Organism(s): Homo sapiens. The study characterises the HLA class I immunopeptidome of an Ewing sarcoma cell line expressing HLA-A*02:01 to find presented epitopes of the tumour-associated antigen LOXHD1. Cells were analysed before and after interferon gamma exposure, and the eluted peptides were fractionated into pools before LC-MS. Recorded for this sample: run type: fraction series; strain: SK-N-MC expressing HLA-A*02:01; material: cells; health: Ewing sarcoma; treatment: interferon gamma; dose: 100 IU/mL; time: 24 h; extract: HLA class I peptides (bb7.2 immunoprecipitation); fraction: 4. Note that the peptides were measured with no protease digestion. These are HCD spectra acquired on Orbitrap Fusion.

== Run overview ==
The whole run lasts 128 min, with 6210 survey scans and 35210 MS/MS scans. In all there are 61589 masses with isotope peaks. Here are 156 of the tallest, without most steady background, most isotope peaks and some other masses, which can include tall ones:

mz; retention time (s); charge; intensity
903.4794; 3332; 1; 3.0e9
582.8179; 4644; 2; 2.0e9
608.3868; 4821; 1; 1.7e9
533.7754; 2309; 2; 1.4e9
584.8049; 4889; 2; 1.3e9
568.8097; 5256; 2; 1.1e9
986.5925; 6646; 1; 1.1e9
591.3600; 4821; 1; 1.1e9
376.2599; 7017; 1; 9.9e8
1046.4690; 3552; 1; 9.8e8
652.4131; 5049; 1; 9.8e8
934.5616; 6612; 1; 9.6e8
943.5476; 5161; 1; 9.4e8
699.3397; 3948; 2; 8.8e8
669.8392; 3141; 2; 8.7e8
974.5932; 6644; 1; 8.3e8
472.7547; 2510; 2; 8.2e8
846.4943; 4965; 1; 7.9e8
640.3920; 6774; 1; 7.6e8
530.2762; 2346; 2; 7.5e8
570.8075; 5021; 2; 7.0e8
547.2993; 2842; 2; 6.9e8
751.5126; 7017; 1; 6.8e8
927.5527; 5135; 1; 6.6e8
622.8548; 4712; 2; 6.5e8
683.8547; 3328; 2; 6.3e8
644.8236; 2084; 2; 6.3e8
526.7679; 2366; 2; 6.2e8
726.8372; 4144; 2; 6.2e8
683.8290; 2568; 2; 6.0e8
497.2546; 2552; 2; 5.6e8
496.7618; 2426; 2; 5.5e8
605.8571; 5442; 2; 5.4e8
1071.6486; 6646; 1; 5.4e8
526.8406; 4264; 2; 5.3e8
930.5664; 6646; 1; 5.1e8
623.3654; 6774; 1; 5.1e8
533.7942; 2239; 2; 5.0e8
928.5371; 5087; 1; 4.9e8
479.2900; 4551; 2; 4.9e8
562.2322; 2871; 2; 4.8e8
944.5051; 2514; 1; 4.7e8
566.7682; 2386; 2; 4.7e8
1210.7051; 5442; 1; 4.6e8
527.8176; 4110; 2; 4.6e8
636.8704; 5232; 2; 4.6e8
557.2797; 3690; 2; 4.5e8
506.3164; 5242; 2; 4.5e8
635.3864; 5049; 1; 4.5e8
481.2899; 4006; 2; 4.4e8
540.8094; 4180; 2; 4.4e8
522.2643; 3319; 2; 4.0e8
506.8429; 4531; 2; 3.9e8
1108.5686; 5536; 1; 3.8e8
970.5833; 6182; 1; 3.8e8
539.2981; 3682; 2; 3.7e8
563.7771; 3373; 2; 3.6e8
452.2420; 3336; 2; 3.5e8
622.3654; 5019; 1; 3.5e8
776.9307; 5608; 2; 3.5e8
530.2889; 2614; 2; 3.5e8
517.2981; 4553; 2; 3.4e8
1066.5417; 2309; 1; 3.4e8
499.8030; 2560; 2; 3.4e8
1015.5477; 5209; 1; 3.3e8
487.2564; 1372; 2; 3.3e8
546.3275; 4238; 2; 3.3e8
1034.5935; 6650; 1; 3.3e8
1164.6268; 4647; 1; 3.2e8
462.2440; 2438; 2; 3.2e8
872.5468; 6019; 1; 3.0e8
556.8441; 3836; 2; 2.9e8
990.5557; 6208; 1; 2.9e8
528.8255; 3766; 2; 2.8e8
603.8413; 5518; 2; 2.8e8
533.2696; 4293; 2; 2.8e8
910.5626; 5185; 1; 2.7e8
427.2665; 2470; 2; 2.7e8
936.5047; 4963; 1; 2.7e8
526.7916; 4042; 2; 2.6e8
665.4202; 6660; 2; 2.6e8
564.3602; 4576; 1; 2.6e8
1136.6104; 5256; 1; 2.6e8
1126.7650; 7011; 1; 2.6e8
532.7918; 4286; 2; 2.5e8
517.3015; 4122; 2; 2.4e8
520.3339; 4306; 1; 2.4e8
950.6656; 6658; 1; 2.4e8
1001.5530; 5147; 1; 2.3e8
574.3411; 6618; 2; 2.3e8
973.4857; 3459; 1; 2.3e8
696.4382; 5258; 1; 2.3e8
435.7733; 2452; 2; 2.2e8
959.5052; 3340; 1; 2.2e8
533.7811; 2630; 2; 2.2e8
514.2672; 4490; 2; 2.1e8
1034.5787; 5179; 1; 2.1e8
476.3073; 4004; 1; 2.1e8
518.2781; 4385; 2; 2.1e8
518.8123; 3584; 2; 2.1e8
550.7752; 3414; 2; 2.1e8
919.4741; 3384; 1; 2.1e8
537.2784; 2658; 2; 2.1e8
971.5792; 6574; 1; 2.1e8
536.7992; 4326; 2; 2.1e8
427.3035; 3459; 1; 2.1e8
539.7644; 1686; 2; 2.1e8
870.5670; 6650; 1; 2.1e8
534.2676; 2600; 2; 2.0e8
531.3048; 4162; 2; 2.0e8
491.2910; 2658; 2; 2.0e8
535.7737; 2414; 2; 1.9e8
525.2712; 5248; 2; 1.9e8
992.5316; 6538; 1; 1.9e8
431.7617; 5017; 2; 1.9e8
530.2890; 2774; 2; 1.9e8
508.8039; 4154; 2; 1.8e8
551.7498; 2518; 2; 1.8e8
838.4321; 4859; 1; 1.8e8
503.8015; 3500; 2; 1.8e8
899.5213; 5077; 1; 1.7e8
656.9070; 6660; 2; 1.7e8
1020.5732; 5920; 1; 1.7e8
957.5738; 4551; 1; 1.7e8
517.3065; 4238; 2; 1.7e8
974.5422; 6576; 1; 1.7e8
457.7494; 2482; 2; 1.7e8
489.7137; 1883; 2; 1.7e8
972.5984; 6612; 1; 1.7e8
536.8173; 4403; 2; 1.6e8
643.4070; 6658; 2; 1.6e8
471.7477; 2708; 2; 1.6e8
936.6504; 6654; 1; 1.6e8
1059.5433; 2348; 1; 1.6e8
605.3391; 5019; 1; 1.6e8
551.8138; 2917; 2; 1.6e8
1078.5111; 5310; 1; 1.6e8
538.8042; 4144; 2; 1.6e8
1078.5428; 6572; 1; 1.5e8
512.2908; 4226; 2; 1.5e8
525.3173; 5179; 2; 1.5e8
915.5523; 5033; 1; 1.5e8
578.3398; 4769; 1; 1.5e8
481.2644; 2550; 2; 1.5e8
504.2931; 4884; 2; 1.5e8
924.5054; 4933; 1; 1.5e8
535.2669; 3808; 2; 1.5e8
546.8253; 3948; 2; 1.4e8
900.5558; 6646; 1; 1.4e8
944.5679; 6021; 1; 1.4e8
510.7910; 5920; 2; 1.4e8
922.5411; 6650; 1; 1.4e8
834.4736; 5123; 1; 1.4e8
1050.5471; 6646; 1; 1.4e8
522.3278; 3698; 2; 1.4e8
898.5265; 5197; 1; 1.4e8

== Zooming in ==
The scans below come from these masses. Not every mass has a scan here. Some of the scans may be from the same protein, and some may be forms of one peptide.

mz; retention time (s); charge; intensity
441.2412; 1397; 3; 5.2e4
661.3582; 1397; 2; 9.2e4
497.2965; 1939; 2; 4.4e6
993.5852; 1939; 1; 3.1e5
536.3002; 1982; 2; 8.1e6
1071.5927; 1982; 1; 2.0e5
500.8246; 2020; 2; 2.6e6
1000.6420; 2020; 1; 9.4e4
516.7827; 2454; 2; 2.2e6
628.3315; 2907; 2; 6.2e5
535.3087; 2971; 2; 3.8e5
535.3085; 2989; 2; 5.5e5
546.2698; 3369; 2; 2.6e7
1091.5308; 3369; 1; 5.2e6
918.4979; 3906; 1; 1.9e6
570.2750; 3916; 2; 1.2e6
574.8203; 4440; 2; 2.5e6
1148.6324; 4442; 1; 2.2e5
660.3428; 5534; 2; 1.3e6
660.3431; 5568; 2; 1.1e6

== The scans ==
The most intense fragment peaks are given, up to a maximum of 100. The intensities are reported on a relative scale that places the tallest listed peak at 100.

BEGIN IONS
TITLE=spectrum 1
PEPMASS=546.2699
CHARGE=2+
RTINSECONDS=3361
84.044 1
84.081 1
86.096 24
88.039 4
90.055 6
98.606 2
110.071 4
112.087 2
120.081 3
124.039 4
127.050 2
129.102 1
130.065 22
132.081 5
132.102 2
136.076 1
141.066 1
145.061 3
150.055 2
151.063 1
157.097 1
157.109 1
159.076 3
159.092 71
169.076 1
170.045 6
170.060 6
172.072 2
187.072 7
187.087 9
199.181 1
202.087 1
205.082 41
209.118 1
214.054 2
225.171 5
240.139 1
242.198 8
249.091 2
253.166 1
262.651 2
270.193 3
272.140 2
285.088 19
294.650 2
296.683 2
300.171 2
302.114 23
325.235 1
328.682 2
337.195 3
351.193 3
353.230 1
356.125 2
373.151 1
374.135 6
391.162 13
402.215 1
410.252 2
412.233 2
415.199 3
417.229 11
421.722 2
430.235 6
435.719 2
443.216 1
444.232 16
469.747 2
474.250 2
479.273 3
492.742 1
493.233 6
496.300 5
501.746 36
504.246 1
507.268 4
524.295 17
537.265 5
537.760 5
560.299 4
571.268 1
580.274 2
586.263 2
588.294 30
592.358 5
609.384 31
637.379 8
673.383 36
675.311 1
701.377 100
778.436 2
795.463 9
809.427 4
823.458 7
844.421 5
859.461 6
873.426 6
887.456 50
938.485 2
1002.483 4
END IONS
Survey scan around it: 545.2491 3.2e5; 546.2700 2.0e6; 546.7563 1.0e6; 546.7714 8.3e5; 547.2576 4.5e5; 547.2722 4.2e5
Peak assignments: 701.38 b6, 159.09 imm(W), 887.46 b7, 205.08 y2, 673.38 a6, 501.75 b8++, 588.29 b5, 86.10 imm(L/I), 302.11 internal-WD, 524.30 b5-CH4SO, 444.23 b7++, 391.16 y3, 417.23 b3, 637.38 b6-CH4SO, 242.20 a2, 187.07 y2-H2O, 823.46 b7-CH4SO, 493.23 b8-NH3++, 90.06 y1, 859.46 a7, 537.27 parent-H2O++, 537.76 parent-NH3++, 1002.48 b8, 560.30 a5, 88.04 imm(D), 270.19 b2, 415.20 internal-IWD, 351.19 b6++, 294.65 b5++, 474.25 b4, 435.72 b7-NH3++, 300.17 internal-IW, 172.07 internal-GN, 938.49 b8-CH4SO, 112.09 imm(R-NH3), 410.25 b4-CH4SO, 373.15 y3-H2O, 504.25 y4, 253.17 b2-NH3, 675.31 y6, 353.23 b3-CH4SO, 571.27 b5-NH3, 492.74 b8-H2O++
Call: RIM[Oxidation]GNIWDA
Chance of being right: 99%
Lower-ranked matches: n/a

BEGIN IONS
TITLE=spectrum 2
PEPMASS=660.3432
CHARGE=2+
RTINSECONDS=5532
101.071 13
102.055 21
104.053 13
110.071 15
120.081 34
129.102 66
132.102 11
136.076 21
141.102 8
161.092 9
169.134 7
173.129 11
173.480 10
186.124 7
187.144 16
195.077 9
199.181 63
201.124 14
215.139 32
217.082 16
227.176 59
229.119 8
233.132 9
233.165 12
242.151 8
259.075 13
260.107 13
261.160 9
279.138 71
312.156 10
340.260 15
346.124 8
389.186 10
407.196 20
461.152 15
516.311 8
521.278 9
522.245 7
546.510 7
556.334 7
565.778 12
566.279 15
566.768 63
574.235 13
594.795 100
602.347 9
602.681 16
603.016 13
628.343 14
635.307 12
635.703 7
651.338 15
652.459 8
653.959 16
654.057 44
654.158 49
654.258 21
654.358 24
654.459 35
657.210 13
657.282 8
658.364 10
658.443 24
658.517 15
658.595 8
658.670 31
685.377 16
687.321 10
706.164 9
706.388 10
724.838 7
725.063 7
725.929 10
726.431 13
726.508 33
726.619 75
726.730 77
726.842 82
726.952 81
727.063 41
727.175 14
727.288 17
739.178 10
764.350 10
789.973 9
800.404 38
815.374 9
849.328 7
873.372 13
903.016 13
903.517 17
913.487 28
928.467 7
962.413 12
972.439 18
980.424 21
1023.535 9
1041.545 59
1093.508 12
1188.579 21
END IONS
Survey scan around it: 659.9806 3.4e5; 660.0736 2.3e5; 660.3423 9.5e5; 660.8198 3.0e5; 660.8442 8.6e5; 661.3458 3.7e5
Peak assignments: 279.14 y2, 199.18 a2, 1041.55 b9, 227.18 b2, 800.40 b7, 215.14 y2-CH4SO, 913.49 b8, 102.06 imm(E), 980.42 y8, 1188.58 b10, 407.20 y3, 685.38 b6, 340.26 b3, 461.15 internal-SEED, 651.34 parent-H2O++, 628.34 parent-CH4SO++, 101.07 imm(Q), 104.05 imm(M), 1093.51 y9, 635.31 y5, 962.41 y8-H2O, 132.10 y1, 764.35 y6, 389.19 y3-H2O, 1023.54 b9-H2O, 346.12 internal-SEE, 556.33 b5
Call: ILLSEEDLQM[Oxidation]L
Chance of being right: 99%
Lower-ranked matches: n/a

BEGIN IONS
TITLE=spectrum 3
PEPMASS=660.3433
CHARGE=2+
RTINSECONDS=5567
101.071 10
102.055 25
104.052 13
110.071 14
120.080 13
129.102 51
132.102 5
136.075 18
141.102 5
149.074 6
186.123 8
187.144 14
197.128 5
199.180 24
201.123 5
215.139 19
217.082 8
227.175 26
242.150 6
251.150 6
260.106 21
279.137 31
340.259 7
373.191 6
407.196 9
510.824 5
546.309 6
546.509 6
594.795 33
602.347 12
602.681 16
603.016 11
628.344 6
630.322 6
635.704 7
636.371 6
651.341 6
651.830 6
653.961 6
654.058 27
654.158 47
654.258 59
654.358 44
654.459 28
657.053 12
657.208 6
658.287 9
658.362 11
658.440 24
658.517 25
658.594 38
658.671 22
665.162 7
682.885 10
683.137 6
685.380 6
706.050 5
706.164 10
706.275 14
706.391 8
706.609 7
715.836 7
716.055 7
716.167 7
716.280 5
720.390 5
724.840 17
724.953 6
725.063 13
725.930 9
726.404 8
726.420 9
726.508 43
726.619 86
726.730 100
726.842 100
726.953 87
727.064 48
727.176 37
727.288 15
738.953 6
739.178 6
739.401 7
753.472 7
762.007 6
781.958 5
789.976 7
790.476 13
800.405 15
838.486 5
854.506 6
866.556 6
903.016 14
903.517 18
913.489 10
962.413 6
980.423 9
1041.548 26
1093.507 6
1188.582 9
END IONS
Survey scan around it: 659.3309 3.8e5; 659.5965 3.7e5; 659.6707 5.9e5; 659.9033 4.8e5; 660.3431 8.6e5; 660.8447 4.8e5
The same precursor as scan 2. Shared peaks include scan 2's b8, b9, b10, y1, y2, y3, y8 and y9.
Peak assignments: 279.14 y2, 1041.55 b9, 227.18 b2, 102.06 imm(E), 199.18 a2, 215.14 y2-CH4SO, 800.41 b7, 104.05 imm(M), 913.49 b8, 101.07 imm(Q), 407.20 y3, 980.42 y8, 1188.58 b10, 340.26 b3, 685.38 b6, 651.34 parent-H2O++, 962.41 y8-H2O, 628.34 parent-CH4SO++, 651.83 parent-NH3++, 1093.51 y9, 132.10 y1
Call: ILLSEEDLQM[Oxidation]L
Chance of being right: 90%
Lower-ranked matches: n/a

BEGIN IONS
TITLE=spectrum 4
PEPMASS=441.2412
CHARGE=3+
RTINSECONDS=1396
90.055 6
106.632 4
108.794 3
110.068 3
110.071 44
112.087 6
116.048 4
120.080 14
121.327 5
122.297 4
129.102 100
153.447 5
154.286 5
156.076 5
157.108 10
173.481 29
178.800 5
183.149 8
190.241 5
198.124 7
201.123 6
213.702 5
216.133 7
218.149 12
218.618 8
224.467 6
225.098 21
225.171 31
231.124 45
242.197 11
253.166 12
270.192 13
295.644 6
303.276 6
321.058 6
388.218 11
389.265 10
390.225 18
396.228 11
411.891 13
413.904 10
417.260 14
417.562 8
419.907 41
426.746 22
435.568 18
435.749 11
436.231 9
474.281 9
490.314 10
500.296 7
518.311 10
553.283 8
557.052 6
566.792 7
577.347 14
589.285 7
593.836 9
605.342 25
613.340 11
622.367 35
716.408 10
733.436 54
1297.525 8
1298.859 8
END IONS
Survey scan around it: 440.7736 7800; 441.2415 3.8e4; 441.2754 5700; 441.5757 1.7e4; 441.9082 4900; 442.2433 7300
Peak assignments: 733.44 b6, 110.07 imm(H), 419.91 parent-CH4SO+++, 605.34 b5, 426.75 b7-H2O++, 435.57 parent-NH3+++, 120.08 imm(F), 577.35 a5, 417.26 b3, 270.19 b2, 253.17 b2-NH3, 218.15 y2, 435.75 b7++, 242.20 a2, 388.22 y4-CH4SO, 716.41 b6-NH3, 389.27 a3, 490.31 a4, 518.31 b4, 500.30 b4-H2O, 589.29 y5, 112.09 imm(R-NH3), 201.12 y2-NH3, 90.06 y1
Call: RLFTSKHSM[Oxidation]KA
Chance of being right: 99%
Lower-ranked matches: n/a

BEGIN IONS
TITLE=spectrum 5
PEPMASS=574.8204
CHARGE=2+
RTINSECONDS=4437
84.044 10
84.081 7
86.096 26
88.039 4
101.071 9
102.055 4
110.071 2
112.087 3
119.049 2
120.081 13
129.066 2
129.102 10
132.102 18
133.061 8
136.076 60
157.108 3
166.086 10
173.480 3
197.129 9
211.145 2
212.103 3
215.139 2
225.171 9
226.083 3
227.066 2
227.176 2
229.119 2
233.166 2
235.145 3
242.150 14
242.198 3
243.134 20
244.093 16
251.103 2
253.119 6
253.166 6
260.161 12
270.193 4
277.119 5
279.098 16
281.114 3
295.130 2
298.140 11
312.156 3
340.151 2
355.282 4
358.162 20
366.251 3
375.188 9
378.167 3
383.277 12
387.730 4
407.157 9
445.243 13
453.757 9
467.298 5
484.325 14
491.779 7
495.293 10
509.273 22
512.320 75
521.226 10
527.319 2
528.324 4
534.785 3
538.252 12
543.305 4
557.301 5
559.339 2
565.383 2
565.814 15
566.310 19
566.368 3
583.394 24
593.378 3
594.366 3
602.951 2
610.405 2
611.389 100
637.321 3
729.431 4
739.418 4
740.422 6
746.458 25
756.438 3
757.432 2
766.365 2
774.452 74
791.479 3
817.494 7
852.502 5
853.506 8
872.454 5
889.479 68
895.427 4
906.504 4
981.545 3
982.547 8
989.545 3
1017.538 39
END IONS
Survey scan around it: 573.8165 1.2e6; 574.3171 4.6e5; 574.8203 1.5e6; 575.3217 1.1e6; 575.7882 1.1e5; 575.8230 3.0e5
Peak assignments: 611.39 b5, 512.32 b4, 774.45 b6, 889.48 b7, 136.08 imm(Y), 1017.54 b8, 86.10 imm(L/I), 746.46 a6, 583.39 a5, 509.27 b8++, 243.13 y2-NH3, 358.16 y3-NH3, 566.31 parent-NH3++, 132.10 y1, 279.10 internal-YD, 244.09 internal-DQ, 565.81 parent-H2O++, 242.15 y2-H2O, 484.33 a4, 445.24 b7++, 538.25 y4, 383.28 b3, 260.16 y2, 521.23 y4-NH3, 84.04 imm(E-H2O), 495.29 b4-NH3, 407.16 internal-YDQ, 101.07 imm(Q), 375.19 y3, 253.17 b2-NH3, 872.45 b7-NH3, 270.19 b2, 355.28 a3, 102.06 imm(E), 88.04 imm(D), 387.73 b6++, 593.38 b5-H2O, 637.32 y5, 366.25 b3-NH3, 378.17 internal-VYD, 756.44 b6-H2O, 594.37 b5-NH3, 989.55 a8, 112.09 imm(R-NH3), 242.20 a2, 251.10 internal-YD-CO, 757.43 b6-NH3, 229.12 internal-EV, 227.18 internal-LL, 766.37 y6
Call: RLLEVYDQL
Chance of being right: 99%
Lower-ranked matches: n/a

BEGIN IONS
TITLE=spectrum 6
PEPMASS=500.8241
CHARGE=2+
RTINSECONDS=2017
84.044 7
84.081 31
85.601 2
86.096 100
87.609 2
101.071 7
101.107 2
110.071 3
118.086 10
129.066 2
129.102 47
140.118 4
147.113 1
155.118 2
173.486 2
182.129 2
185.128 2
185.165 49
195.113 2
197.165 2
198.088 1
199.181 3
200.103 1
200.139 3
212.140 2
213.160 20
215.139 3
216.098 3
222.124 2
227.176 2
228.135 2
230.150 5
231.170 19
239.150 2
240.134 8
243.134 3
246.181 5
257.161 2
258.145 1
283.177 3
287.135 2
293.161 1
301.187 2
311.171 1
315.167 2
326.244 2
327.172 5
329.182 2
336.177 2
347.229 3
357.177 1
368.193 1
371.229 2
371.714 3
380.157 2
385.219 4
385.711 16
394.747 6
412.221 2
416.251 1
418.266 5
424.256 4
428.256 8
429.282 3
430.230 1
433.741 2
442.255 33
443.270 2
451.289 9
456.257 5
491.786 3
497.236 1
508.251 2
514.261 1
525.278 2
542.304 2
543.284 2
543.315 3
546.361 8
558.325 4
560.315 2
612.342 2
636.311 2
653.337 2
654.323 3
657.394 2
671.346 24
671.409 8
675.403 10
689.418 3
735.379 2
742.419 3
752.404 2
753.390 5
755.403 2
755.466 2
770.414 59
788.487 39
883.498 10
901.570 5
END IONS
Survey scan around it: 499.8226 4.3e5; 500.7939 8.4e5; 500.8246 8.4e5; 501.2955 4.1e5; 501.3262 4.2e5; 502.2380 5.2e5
Peak assignments: 86.10 imm(L/I), 185.17 a2, 788.49 y7, 84.08 imm(K-NH3), 213.16 b2, 118.09 y1, 675.40 y6, 451.29 y8++, 546.36 y5, 84.04 imm(E-H2O), 394.75 y7++, 418.27 y4, 901.57 y8, 246.18 y2, 347.23 y3, 429.28 internal-KATK, 283.18 internal-KAT-H2O, 326.24 b3, 301.19 internal-KAT, 329.18 internal-EKA, 371.23 internal-LEK, 657.39 y6-H2O, 101.11 imm(K), 755.47 b7, 311.17 internal-EKA-H2O, 430.23 internal-EKAT
Call: VILEKATKV
Chance of being right: 99%
Lower-ranked matches: n/a
Another precursor seems to contribute: KQQASQVLV/2 at m/z 500.79, with 231.17 y2, 257.16 b2, 385.22 b3, 456.26 b4, 671.35 b6, 770.41 b7, 883.50 b8

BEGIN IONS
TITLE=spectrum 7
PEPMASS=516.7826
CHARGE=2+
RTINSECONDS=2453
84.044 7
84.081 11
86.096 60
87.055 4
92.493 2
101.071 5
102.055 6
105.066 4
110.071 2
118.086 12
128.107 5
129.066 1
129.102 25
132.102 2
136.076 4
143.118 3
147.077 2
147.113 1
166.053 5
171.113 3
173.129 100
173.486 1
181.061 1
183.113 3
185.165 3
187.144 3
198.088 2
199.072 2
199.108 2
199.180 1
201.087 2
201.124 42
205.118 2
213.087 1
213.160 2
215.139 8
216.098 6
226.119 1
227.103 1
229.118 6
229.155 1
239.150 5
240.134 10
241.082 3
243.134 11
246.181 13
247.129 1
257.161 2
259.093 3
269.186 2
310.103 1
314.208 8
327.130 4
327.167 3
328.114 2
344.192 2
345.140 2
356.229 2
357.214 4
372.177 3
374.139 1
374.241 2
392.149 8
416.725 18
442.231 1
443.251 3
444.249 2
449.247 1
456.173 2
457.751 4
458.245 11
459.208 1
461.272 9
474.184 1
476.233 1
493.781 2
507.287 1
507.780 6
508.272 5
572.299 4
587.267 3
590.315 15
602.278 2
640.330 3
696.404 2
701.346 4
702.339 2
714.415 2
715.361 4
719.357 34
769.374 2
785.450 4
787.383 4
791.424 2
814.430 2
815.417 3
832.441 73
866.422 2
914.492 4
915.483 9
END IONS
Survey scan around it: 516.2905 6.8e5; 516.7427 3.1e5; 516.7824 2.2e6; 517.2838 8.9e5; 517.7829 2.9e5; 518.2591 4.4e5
Peak assignments: 173.13 a2, 832.44 y7, 86.10 imm(L/I), 201.12 b2, 719.36 y6, 416.73 y7++, 590.32 y5, 246.18 y2, 118.09 y1, 458.25 b8++, 84.08 imm(K-NH3), 243.13 internal-IE, 461.27 y4, 915.48 b8, 314.21 b3, 215.14 internal-IE-CO, 84.04 imm(E-H2O), 102.06 imm(E), 216.10 internal-SQ, 507.78 parent-H2O++, 101.07 imm(Q), 508.27 parent-NH3++, 701.35 y6-H2O, 327.13 internal-ESQ-H2O, 357.21 y3-NH3, 787.38 b7, 443.25 b4, 372.18 internal-IEE, 815.42 y7-NH3, 259.09 internal-EE, 183.11 b2-H2O, 241.08 internal-EE-H2O, 344.19 internal-SQK, 444.25 y4-NH3, 814.43 y7-H2O, 769.37 b7-H2O, 356.23 y3-H2O, 345.14 internal-ESQ, 257.16 internal-QK, 198.09 internal-SQ-H2O, 374.24 y3, 229.16 y2-NH3, 459.21 internal-IEES, 474.18 internal-EESQ
Call: SIIEESQKV
Chance of being right: 99%
Lower-ranked matches: n/a
Another precursor seems to contribute: VLDNPTPEM[Oxidation]/2 at m/z 516.24, with 166.05 y1, 213.16 b2, 392.15 y3, 442.23 b4, 640.33 b6, 866.42 b8

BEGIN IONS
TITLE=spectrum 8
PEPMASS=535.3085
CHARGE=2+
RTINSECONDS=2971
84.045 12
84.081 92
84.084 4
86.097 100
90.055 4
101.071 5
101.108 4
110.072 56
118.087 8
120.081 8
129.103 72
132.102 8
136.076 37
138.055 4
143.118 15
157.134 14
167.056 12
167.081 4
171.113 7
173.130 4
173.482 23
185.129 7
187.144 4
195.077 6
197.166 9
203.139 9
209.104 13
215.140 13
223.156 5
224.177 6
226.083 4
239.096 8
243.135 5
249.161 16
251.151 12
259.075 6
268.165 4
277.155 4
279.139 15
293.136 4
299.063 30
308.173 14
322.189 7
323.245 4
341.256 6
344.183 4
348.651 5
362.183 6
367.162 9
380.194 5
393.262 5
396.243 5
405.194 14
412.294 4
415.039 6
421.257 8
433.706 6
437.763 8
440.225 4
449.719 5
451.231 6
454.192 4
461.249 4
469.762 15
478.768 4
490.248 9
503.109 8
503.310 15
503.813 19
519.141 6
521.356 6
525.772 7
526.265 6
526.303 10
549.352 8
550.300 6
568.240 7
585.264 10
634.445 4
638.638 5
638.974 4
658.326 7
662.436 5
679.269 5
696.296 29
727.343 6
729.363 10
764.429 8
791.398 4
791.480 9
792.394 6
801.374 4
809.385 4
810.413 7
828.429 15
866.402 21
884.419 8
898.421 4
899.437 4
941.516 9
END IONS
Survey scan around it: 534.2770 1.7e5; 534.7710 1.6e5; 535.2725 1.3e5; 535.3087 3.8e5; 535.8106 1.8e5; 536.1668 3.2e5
Peak assignments: 86.10 imm(L/I), 84.08 imm(K-NH3), 110.07 imm(H), 503.81 parent-CH4SO++ 13C, 828.43 y7, 503.31 parent-CH4SO++, 469.76 b8++, 279.14 y2, 308.17 internal-VAH, 215.14 y2-CH4SO, 84.05 imm(E-H2O), 526.30 parent-H2O++, 729.36 y6, 941.52 y8, 791.48 b7, 421.26 internal-LVAH, 764.43 y7-CH4SO, 549.35 b5, 132.10 y1, 658.33 y5, 322.19 internal-AHL, 810.41 y7-H2O, 521.36 a5, 362.18 internal-HLE-H2O, 224.18 b2-H2O, 451.23 internal-AHLE, 341.26 b3, 396.24 b7++, 380.19 internal-HLE, 662.44 b6, 101.11 a1, 461.25 b8-NH3++, 323.25 b3-H2O, 412.29 b4, 634.45 a6, 344.18 y3-CH4SO
Call: KLVAHLEM[Oxidation]I
Chance of being right: 99%
Lower-ranked matches: n/a

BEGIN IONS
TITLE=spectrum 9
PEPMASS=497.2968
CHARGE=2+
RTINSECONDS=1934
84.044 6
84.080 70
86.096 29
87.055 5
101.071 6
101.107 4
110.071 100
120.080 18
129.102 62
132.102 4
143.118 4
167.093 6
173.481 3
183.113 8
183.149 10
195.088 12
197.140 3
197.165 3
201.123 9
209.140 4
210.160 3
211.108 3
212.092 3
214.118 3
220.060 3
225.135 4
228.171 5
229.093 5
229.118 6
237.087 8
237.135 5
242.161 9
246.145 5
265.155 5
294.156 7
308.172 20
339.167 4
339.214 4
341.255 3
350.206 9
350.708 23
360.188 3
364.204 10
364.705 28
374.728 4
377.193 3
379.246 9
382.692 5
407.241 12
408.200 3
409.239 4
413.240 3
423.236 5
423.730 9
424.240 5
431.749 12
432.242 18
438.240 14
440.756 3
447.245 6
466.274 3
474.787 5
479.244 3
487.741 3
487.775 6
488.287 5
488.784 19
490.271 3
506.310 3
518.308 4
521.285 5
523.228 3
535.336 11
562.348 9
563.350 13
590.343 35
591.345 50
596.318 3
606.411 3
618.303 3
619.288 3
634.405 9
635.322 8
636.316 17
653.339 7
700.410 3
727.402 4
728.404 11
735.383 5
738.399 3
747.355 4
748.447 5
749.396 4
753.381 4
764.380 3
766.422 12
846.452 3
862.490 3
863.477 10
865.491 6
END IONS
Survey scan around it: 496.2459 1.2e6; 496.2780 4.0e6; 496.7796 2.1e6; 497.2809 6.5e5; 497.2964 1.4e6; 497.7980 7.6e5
Peak assignments: 110.07 imm(H), 84.08 imm(K-NH3), 86.10 imm(L/I), 308.17 internal-LGH, 488.78 parent-NH3++, 636.32 y6-NH3, 766.42 y7, 407.24 internal-VLGH, 431.75 b8++, 535.34 b5, 634.41 b6, 294.16 internal-GHV, 653.34 y6, 229.12 y2-NH3, 865.49 y8, 748.45 b7, 246.15 y2, 488.29 parent-H2O++, 423.24 b8-NH3++, 228.17 b2, 87.06 imm(N), 101.11 a1, 132.10 y1, 374.73 b7++, 518.31 b5-NH3, 749.40 y7-NH3, 360.19 y3, 606.41 a6, 862.49 b8, 596.32 y5, 341.26 b3, 408.20 internal-GHVN, 210.16 b2-H2O
Call: KVLGHVNNI
Chance of being right: 99%
Lower-ranked matches: n/a

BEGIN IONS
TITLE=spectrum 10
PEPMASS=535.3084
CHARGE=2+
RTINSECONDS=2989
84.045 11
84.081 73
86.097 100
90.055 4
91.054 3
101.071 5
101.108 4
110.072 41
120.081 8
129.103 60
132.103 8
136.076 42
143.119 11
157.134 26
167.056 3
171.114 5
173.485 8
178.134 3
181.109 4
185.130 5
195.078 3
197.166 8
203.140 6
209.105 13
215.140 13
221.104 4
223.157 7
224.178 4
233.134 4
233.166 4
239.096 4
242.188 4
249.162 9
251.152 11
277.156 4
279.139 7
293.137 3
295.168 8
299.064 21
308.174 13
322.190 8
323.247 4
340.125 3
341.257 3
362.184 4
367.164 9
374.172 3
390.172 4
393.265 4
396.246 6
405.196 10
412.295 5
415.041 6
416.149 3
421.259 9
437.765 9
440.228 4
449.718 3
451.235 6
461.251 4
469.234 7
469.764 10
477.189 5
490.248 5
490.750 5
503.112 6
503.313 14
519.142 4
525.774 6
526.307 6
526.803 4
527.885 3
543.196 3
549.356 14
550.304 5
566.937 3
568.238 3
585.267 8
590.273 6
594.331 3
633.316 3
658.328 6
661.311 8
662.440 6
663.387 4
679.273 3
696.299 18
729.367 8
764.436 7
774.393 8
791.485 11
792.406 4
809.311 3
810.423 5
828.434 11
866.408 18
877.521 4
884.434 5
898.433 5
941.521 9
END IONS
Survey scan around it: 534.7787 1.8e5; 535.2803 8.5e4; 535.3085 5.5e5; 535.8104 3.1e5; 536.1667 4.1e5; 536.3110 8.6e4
The same precursor as scan 8 and at about the same time. Shared peaks include scan 8's b7++, b8++, y1, y2, y5, y6, y7 and y8.
Peak assignments: 86.10 imm(L/I), 84.08 imm(K-NH3), 110.07 imm(H), 503.31 parent-CH4SO++, 549.36 b5, 215.14 y2-CH4SO, 308.17 internal-VAH, 84.05 imm(E-H2O), 791.49 b7, 828.43 y7, 469.76 b8++, 421.26 internal-LVAH, 941.52 y8, 322.19 internal-AHL, 132.10 y1, 729.37 y6, 279.14 y2, 764.44 y7-CH4SO, 526.31 parent-H2O++, 451.24 internal-AHLE, 396.25 b7++, 658.33 y5, 662.44 b6, 412.30 b4, 810.42 y7-H2O, 224.18 b2-H2O, 877.52 y8-CH4SO, 461.25 b8-NH3++, 323.25 b3-H2O, 101.11 a1, 390.17 y3-H2O, 526.80 parent-NH3++, 242.19 b2, 341.26 b3, 594.33 y5-CH4SO
Call: KLVAHLEM[Oxidation]I
Chance of being right: 99%
Lower-ranked matches: n/a

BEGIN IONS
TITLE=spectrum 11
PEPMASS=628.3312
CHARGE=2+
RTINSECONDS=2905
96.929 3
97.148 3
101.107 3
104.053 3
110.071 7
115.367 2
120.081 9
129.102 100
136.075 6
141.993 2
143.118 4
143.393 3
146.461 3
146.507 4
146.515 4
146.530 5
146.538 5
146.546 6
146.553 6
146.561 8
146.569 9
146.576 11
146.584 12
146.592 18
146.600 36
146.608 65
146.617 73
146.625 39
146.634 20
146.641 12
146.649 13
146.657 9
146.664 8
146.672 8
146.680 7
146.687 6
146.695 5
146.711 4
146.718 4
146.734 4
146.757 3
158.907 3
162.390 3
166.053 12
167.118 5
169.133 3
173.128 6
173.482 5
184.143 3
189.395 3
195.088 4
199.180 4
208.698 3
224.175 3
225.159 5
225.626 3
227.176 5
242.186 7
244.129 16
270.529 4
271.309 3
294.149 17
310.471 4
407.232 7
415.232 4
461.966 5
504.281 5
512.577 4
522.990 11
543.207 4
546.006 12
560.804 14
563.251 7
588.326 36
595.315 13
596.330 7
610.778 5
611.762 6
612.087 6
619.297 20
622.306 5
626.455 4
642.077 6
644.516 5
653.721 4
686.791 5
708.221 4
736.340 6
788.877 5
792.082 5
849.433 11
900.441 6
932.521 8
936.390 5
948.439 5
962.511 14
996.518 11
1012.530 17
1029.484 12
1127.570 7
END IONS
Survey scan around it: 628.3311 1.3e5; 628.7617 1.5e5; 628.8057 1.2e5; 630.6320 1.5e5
Peak assignments: 294.15 y2, 962.51 b9, 166.05 y1, 996.52 y9, 849.43 b8, 120.08 imm(F), 932.52 y9-CH4SO, 407.23 y3, 1127.57 y10, 596.33 parent-CH4SO++, 736.34 b7, 101.11 a1, 104.05 imm(M)
Call: KMFSNAGILKM[Oxidation]
Chance of being right: 90%
Lower-ranked matches: n/a

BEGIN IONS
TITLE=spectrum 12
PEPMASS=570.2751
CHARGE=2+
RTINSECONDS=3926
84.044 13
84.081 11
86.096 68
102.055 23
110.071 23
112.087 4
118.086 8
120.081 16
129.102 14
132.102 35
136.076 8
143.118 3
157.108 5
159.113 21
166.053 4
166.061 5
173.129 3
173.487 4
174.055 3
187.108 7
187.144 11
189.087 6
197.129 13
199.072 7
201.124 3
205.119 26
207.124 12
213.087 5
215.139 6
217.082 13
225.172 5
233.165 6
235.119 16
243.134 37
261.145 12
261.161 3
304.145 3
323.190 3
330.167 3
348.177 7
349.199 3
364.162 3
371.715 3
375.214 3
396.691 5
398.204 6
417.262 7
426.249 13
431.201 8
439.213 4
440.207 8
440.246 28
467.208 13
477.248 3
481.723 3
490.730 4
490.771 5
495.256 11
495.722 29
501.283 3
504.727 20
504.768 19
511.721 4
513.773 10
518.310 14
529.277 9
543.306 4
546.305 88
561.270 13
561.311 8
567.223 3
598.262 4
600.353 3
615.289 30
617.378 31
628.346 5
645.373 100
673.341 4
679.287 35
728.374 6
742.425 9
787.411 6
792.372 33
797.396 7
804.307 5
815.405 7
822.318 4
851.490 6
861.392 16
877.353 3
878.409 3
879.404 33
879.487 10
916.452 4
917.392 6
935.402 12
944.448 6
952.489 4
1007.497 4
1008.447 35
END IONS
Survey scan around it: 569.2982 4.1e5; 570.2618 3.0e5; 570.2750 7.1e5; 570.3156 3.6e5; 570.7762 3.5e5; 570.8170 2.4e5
Peak assignments: 86.10 imm(L/I), 243.13 y2-H2O, 132.10 y1, 1008.45 b8, 679.29 b5, 879.40 b7, 792.37 b6, 615.29 b5-CH4SO, 495.72 b8-H2O++, 102.06 imm(E), 504.73 b8++, 861.39 b7-H2O, 561.27 parent-H2O++, 467.21 b3, 84.04 imm(E-H2O), 261.15 y2, 440.21 b7++, 431.20 b7-H2O++, 136.08 imm(Y), 348.18 y3, 815.41 b7-CH4SO, 944.45 b8-CH4SO, 728.37 b6-CH4SO, 396.69 b6++, 673.34 y6, 112.09 imm(R-NH3), 439.21 a3, 304.15 b2, 330.17 y3-H2O
Call: RM[Oxidation]YPDLSEL
Chance of being right: 99%
Lower-ranked matches: n/a
Another precursor seems to contribute: RLFEVPHEL/2 at m/z 570.31, with 398.20 y3, 417.26 b3, 495.26 y4, 546.31 b4, 645.37 b5, 742.43 b6, 879.49 b7

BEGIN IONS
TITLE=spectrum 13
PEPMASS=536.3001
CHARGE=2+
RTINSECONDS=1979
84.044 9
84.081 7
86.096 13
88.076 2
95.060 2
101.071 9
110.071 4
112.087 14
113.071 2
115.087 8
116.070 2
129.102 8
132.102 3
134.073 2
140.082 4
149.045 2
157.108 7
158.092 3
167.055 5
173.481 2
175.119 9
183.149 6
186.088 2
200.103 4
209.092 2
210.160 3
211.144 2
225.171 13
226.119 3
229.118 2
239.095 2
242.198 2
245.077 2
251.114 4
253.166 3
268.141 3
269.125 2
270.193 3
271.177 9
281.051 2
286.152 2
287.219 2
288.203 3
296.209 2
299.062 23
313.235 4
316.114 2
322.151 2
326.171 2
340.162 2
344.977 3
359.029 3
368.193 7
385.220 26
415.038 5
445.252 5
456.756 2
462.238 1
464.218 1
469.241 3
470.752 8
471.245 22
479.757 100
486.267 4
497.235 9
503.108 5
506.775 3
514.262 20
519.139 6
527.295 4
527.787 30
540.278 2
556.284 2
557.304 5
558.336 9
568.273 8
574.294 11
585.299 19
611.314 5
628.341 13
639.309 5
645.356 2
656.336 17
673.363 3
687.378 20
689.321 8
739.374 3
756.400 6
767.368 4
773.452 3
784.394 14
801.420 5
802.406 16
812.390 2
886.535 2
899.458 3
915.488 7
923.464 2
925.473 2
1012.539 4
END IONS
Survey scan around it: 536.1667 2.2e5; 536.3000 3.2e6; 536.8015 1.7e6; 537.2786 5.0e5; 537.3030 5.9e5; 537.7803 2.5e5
Peak assignments: 527.79 parent-NH3++, 385.22 b3, 514.26 b4, 687.38 y6, 585.30 b5, 656.34 b6, 802.41 y7, 112.09 imm(R-NH3), 784.39 b7, 628.34 a6, 86.10 imm(L/I), 497.24 b4-NH3, 84.04 imm(E-H2O), 271.18 y2-NH3, 101.07 imm(Q), 558.34 y5, 568.27 b5-NH3, 470.75 b8++, 368.19 b3-NH3, 915.49 y8, 756.40 a7, 557.30 a5, 639.31 b6-NH3, 767.37 b7-NH3, 486.27 a4, 527.30 parent-H2O++, 270.19 b2, 288.20 y2, 132.10 y1, 253.17 b2-NH3, 316.11 internal-DEA, 923.46 b8-NH3, 242.20 a2, 462.24 b8-NH3++
Call: RLDEAAQRL
Chance of being right: 99%
Lower-ranked matches: n/a

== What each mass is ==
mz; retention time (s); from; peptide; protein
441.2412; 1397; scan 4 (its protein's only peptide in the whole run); RLFTSKHSM[Oxidation]KA; ZXDC (rests on one peptide)
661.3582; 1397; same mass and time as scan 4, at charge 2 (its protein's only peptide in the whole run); RLFTSKHSM[Oxidation]KA; ZXDC (rests on one peptide)
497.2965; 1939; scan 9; KVLGHVNNI; GDAP1
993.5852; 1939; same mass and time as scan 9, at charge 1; KVLGHVNNI; GDAP1
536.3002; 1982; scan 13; RLDEAAQRL; XAB2
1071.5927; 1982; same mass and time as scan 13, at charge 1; RLDEAAQRL; XAB2
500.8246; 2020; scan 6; VILEKATKV; XAB2
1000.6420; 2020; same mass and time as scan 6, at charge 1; VILEKATKV; XAB2
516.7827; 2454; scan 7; SIIEESQKV; WDR44
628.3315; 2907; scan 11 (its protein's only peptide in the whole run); KMFSNAGILKM[Oxidation]; IFT88 (rests on one peptide)
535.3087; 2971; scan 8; KLVAHLEM[Oxidation]I; VPS13D
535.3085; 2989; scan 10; KLVAHLEM[Oxidation]I; VPS13D
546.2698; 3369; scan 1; RIM[Oxidation]GNIWDA; NUP155
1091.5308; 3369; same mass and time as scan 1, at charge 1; RIM[Oxidation]GNIWDA; NUP155
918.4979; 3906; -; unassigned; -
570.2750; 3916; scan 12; RM[Oxidation]YPDLSEL; NUP155
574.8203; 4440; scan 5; RLLEVYDQL; NUP155
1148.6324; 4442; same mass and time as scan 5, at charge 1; RLLEVYDQL; NUP155
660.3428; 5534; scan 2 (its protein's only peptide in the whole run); ILLSEEDLQM[Oxidation]L; DFFA (rests on one peptide)
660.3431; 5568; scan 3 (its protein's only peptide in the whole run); ILLSEEDLQM[Oxidation]L; DFFA (rests on one peptide)

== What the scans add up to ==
- Scans 1, 5 and 12: 3 peptides of Nuclear pore complex protein Nup155 (NUP155, O75694). These scans cover residues 38-46, 672-680 and 1298-1306 of its 1391 residues.
- Scans 6 and 13: 2 peptides of Pre-mRNA-splicing factor SYF1 (XAB2, Q9HCS7). These scans cover residues 192-200 and 416-424 of its 855 residues.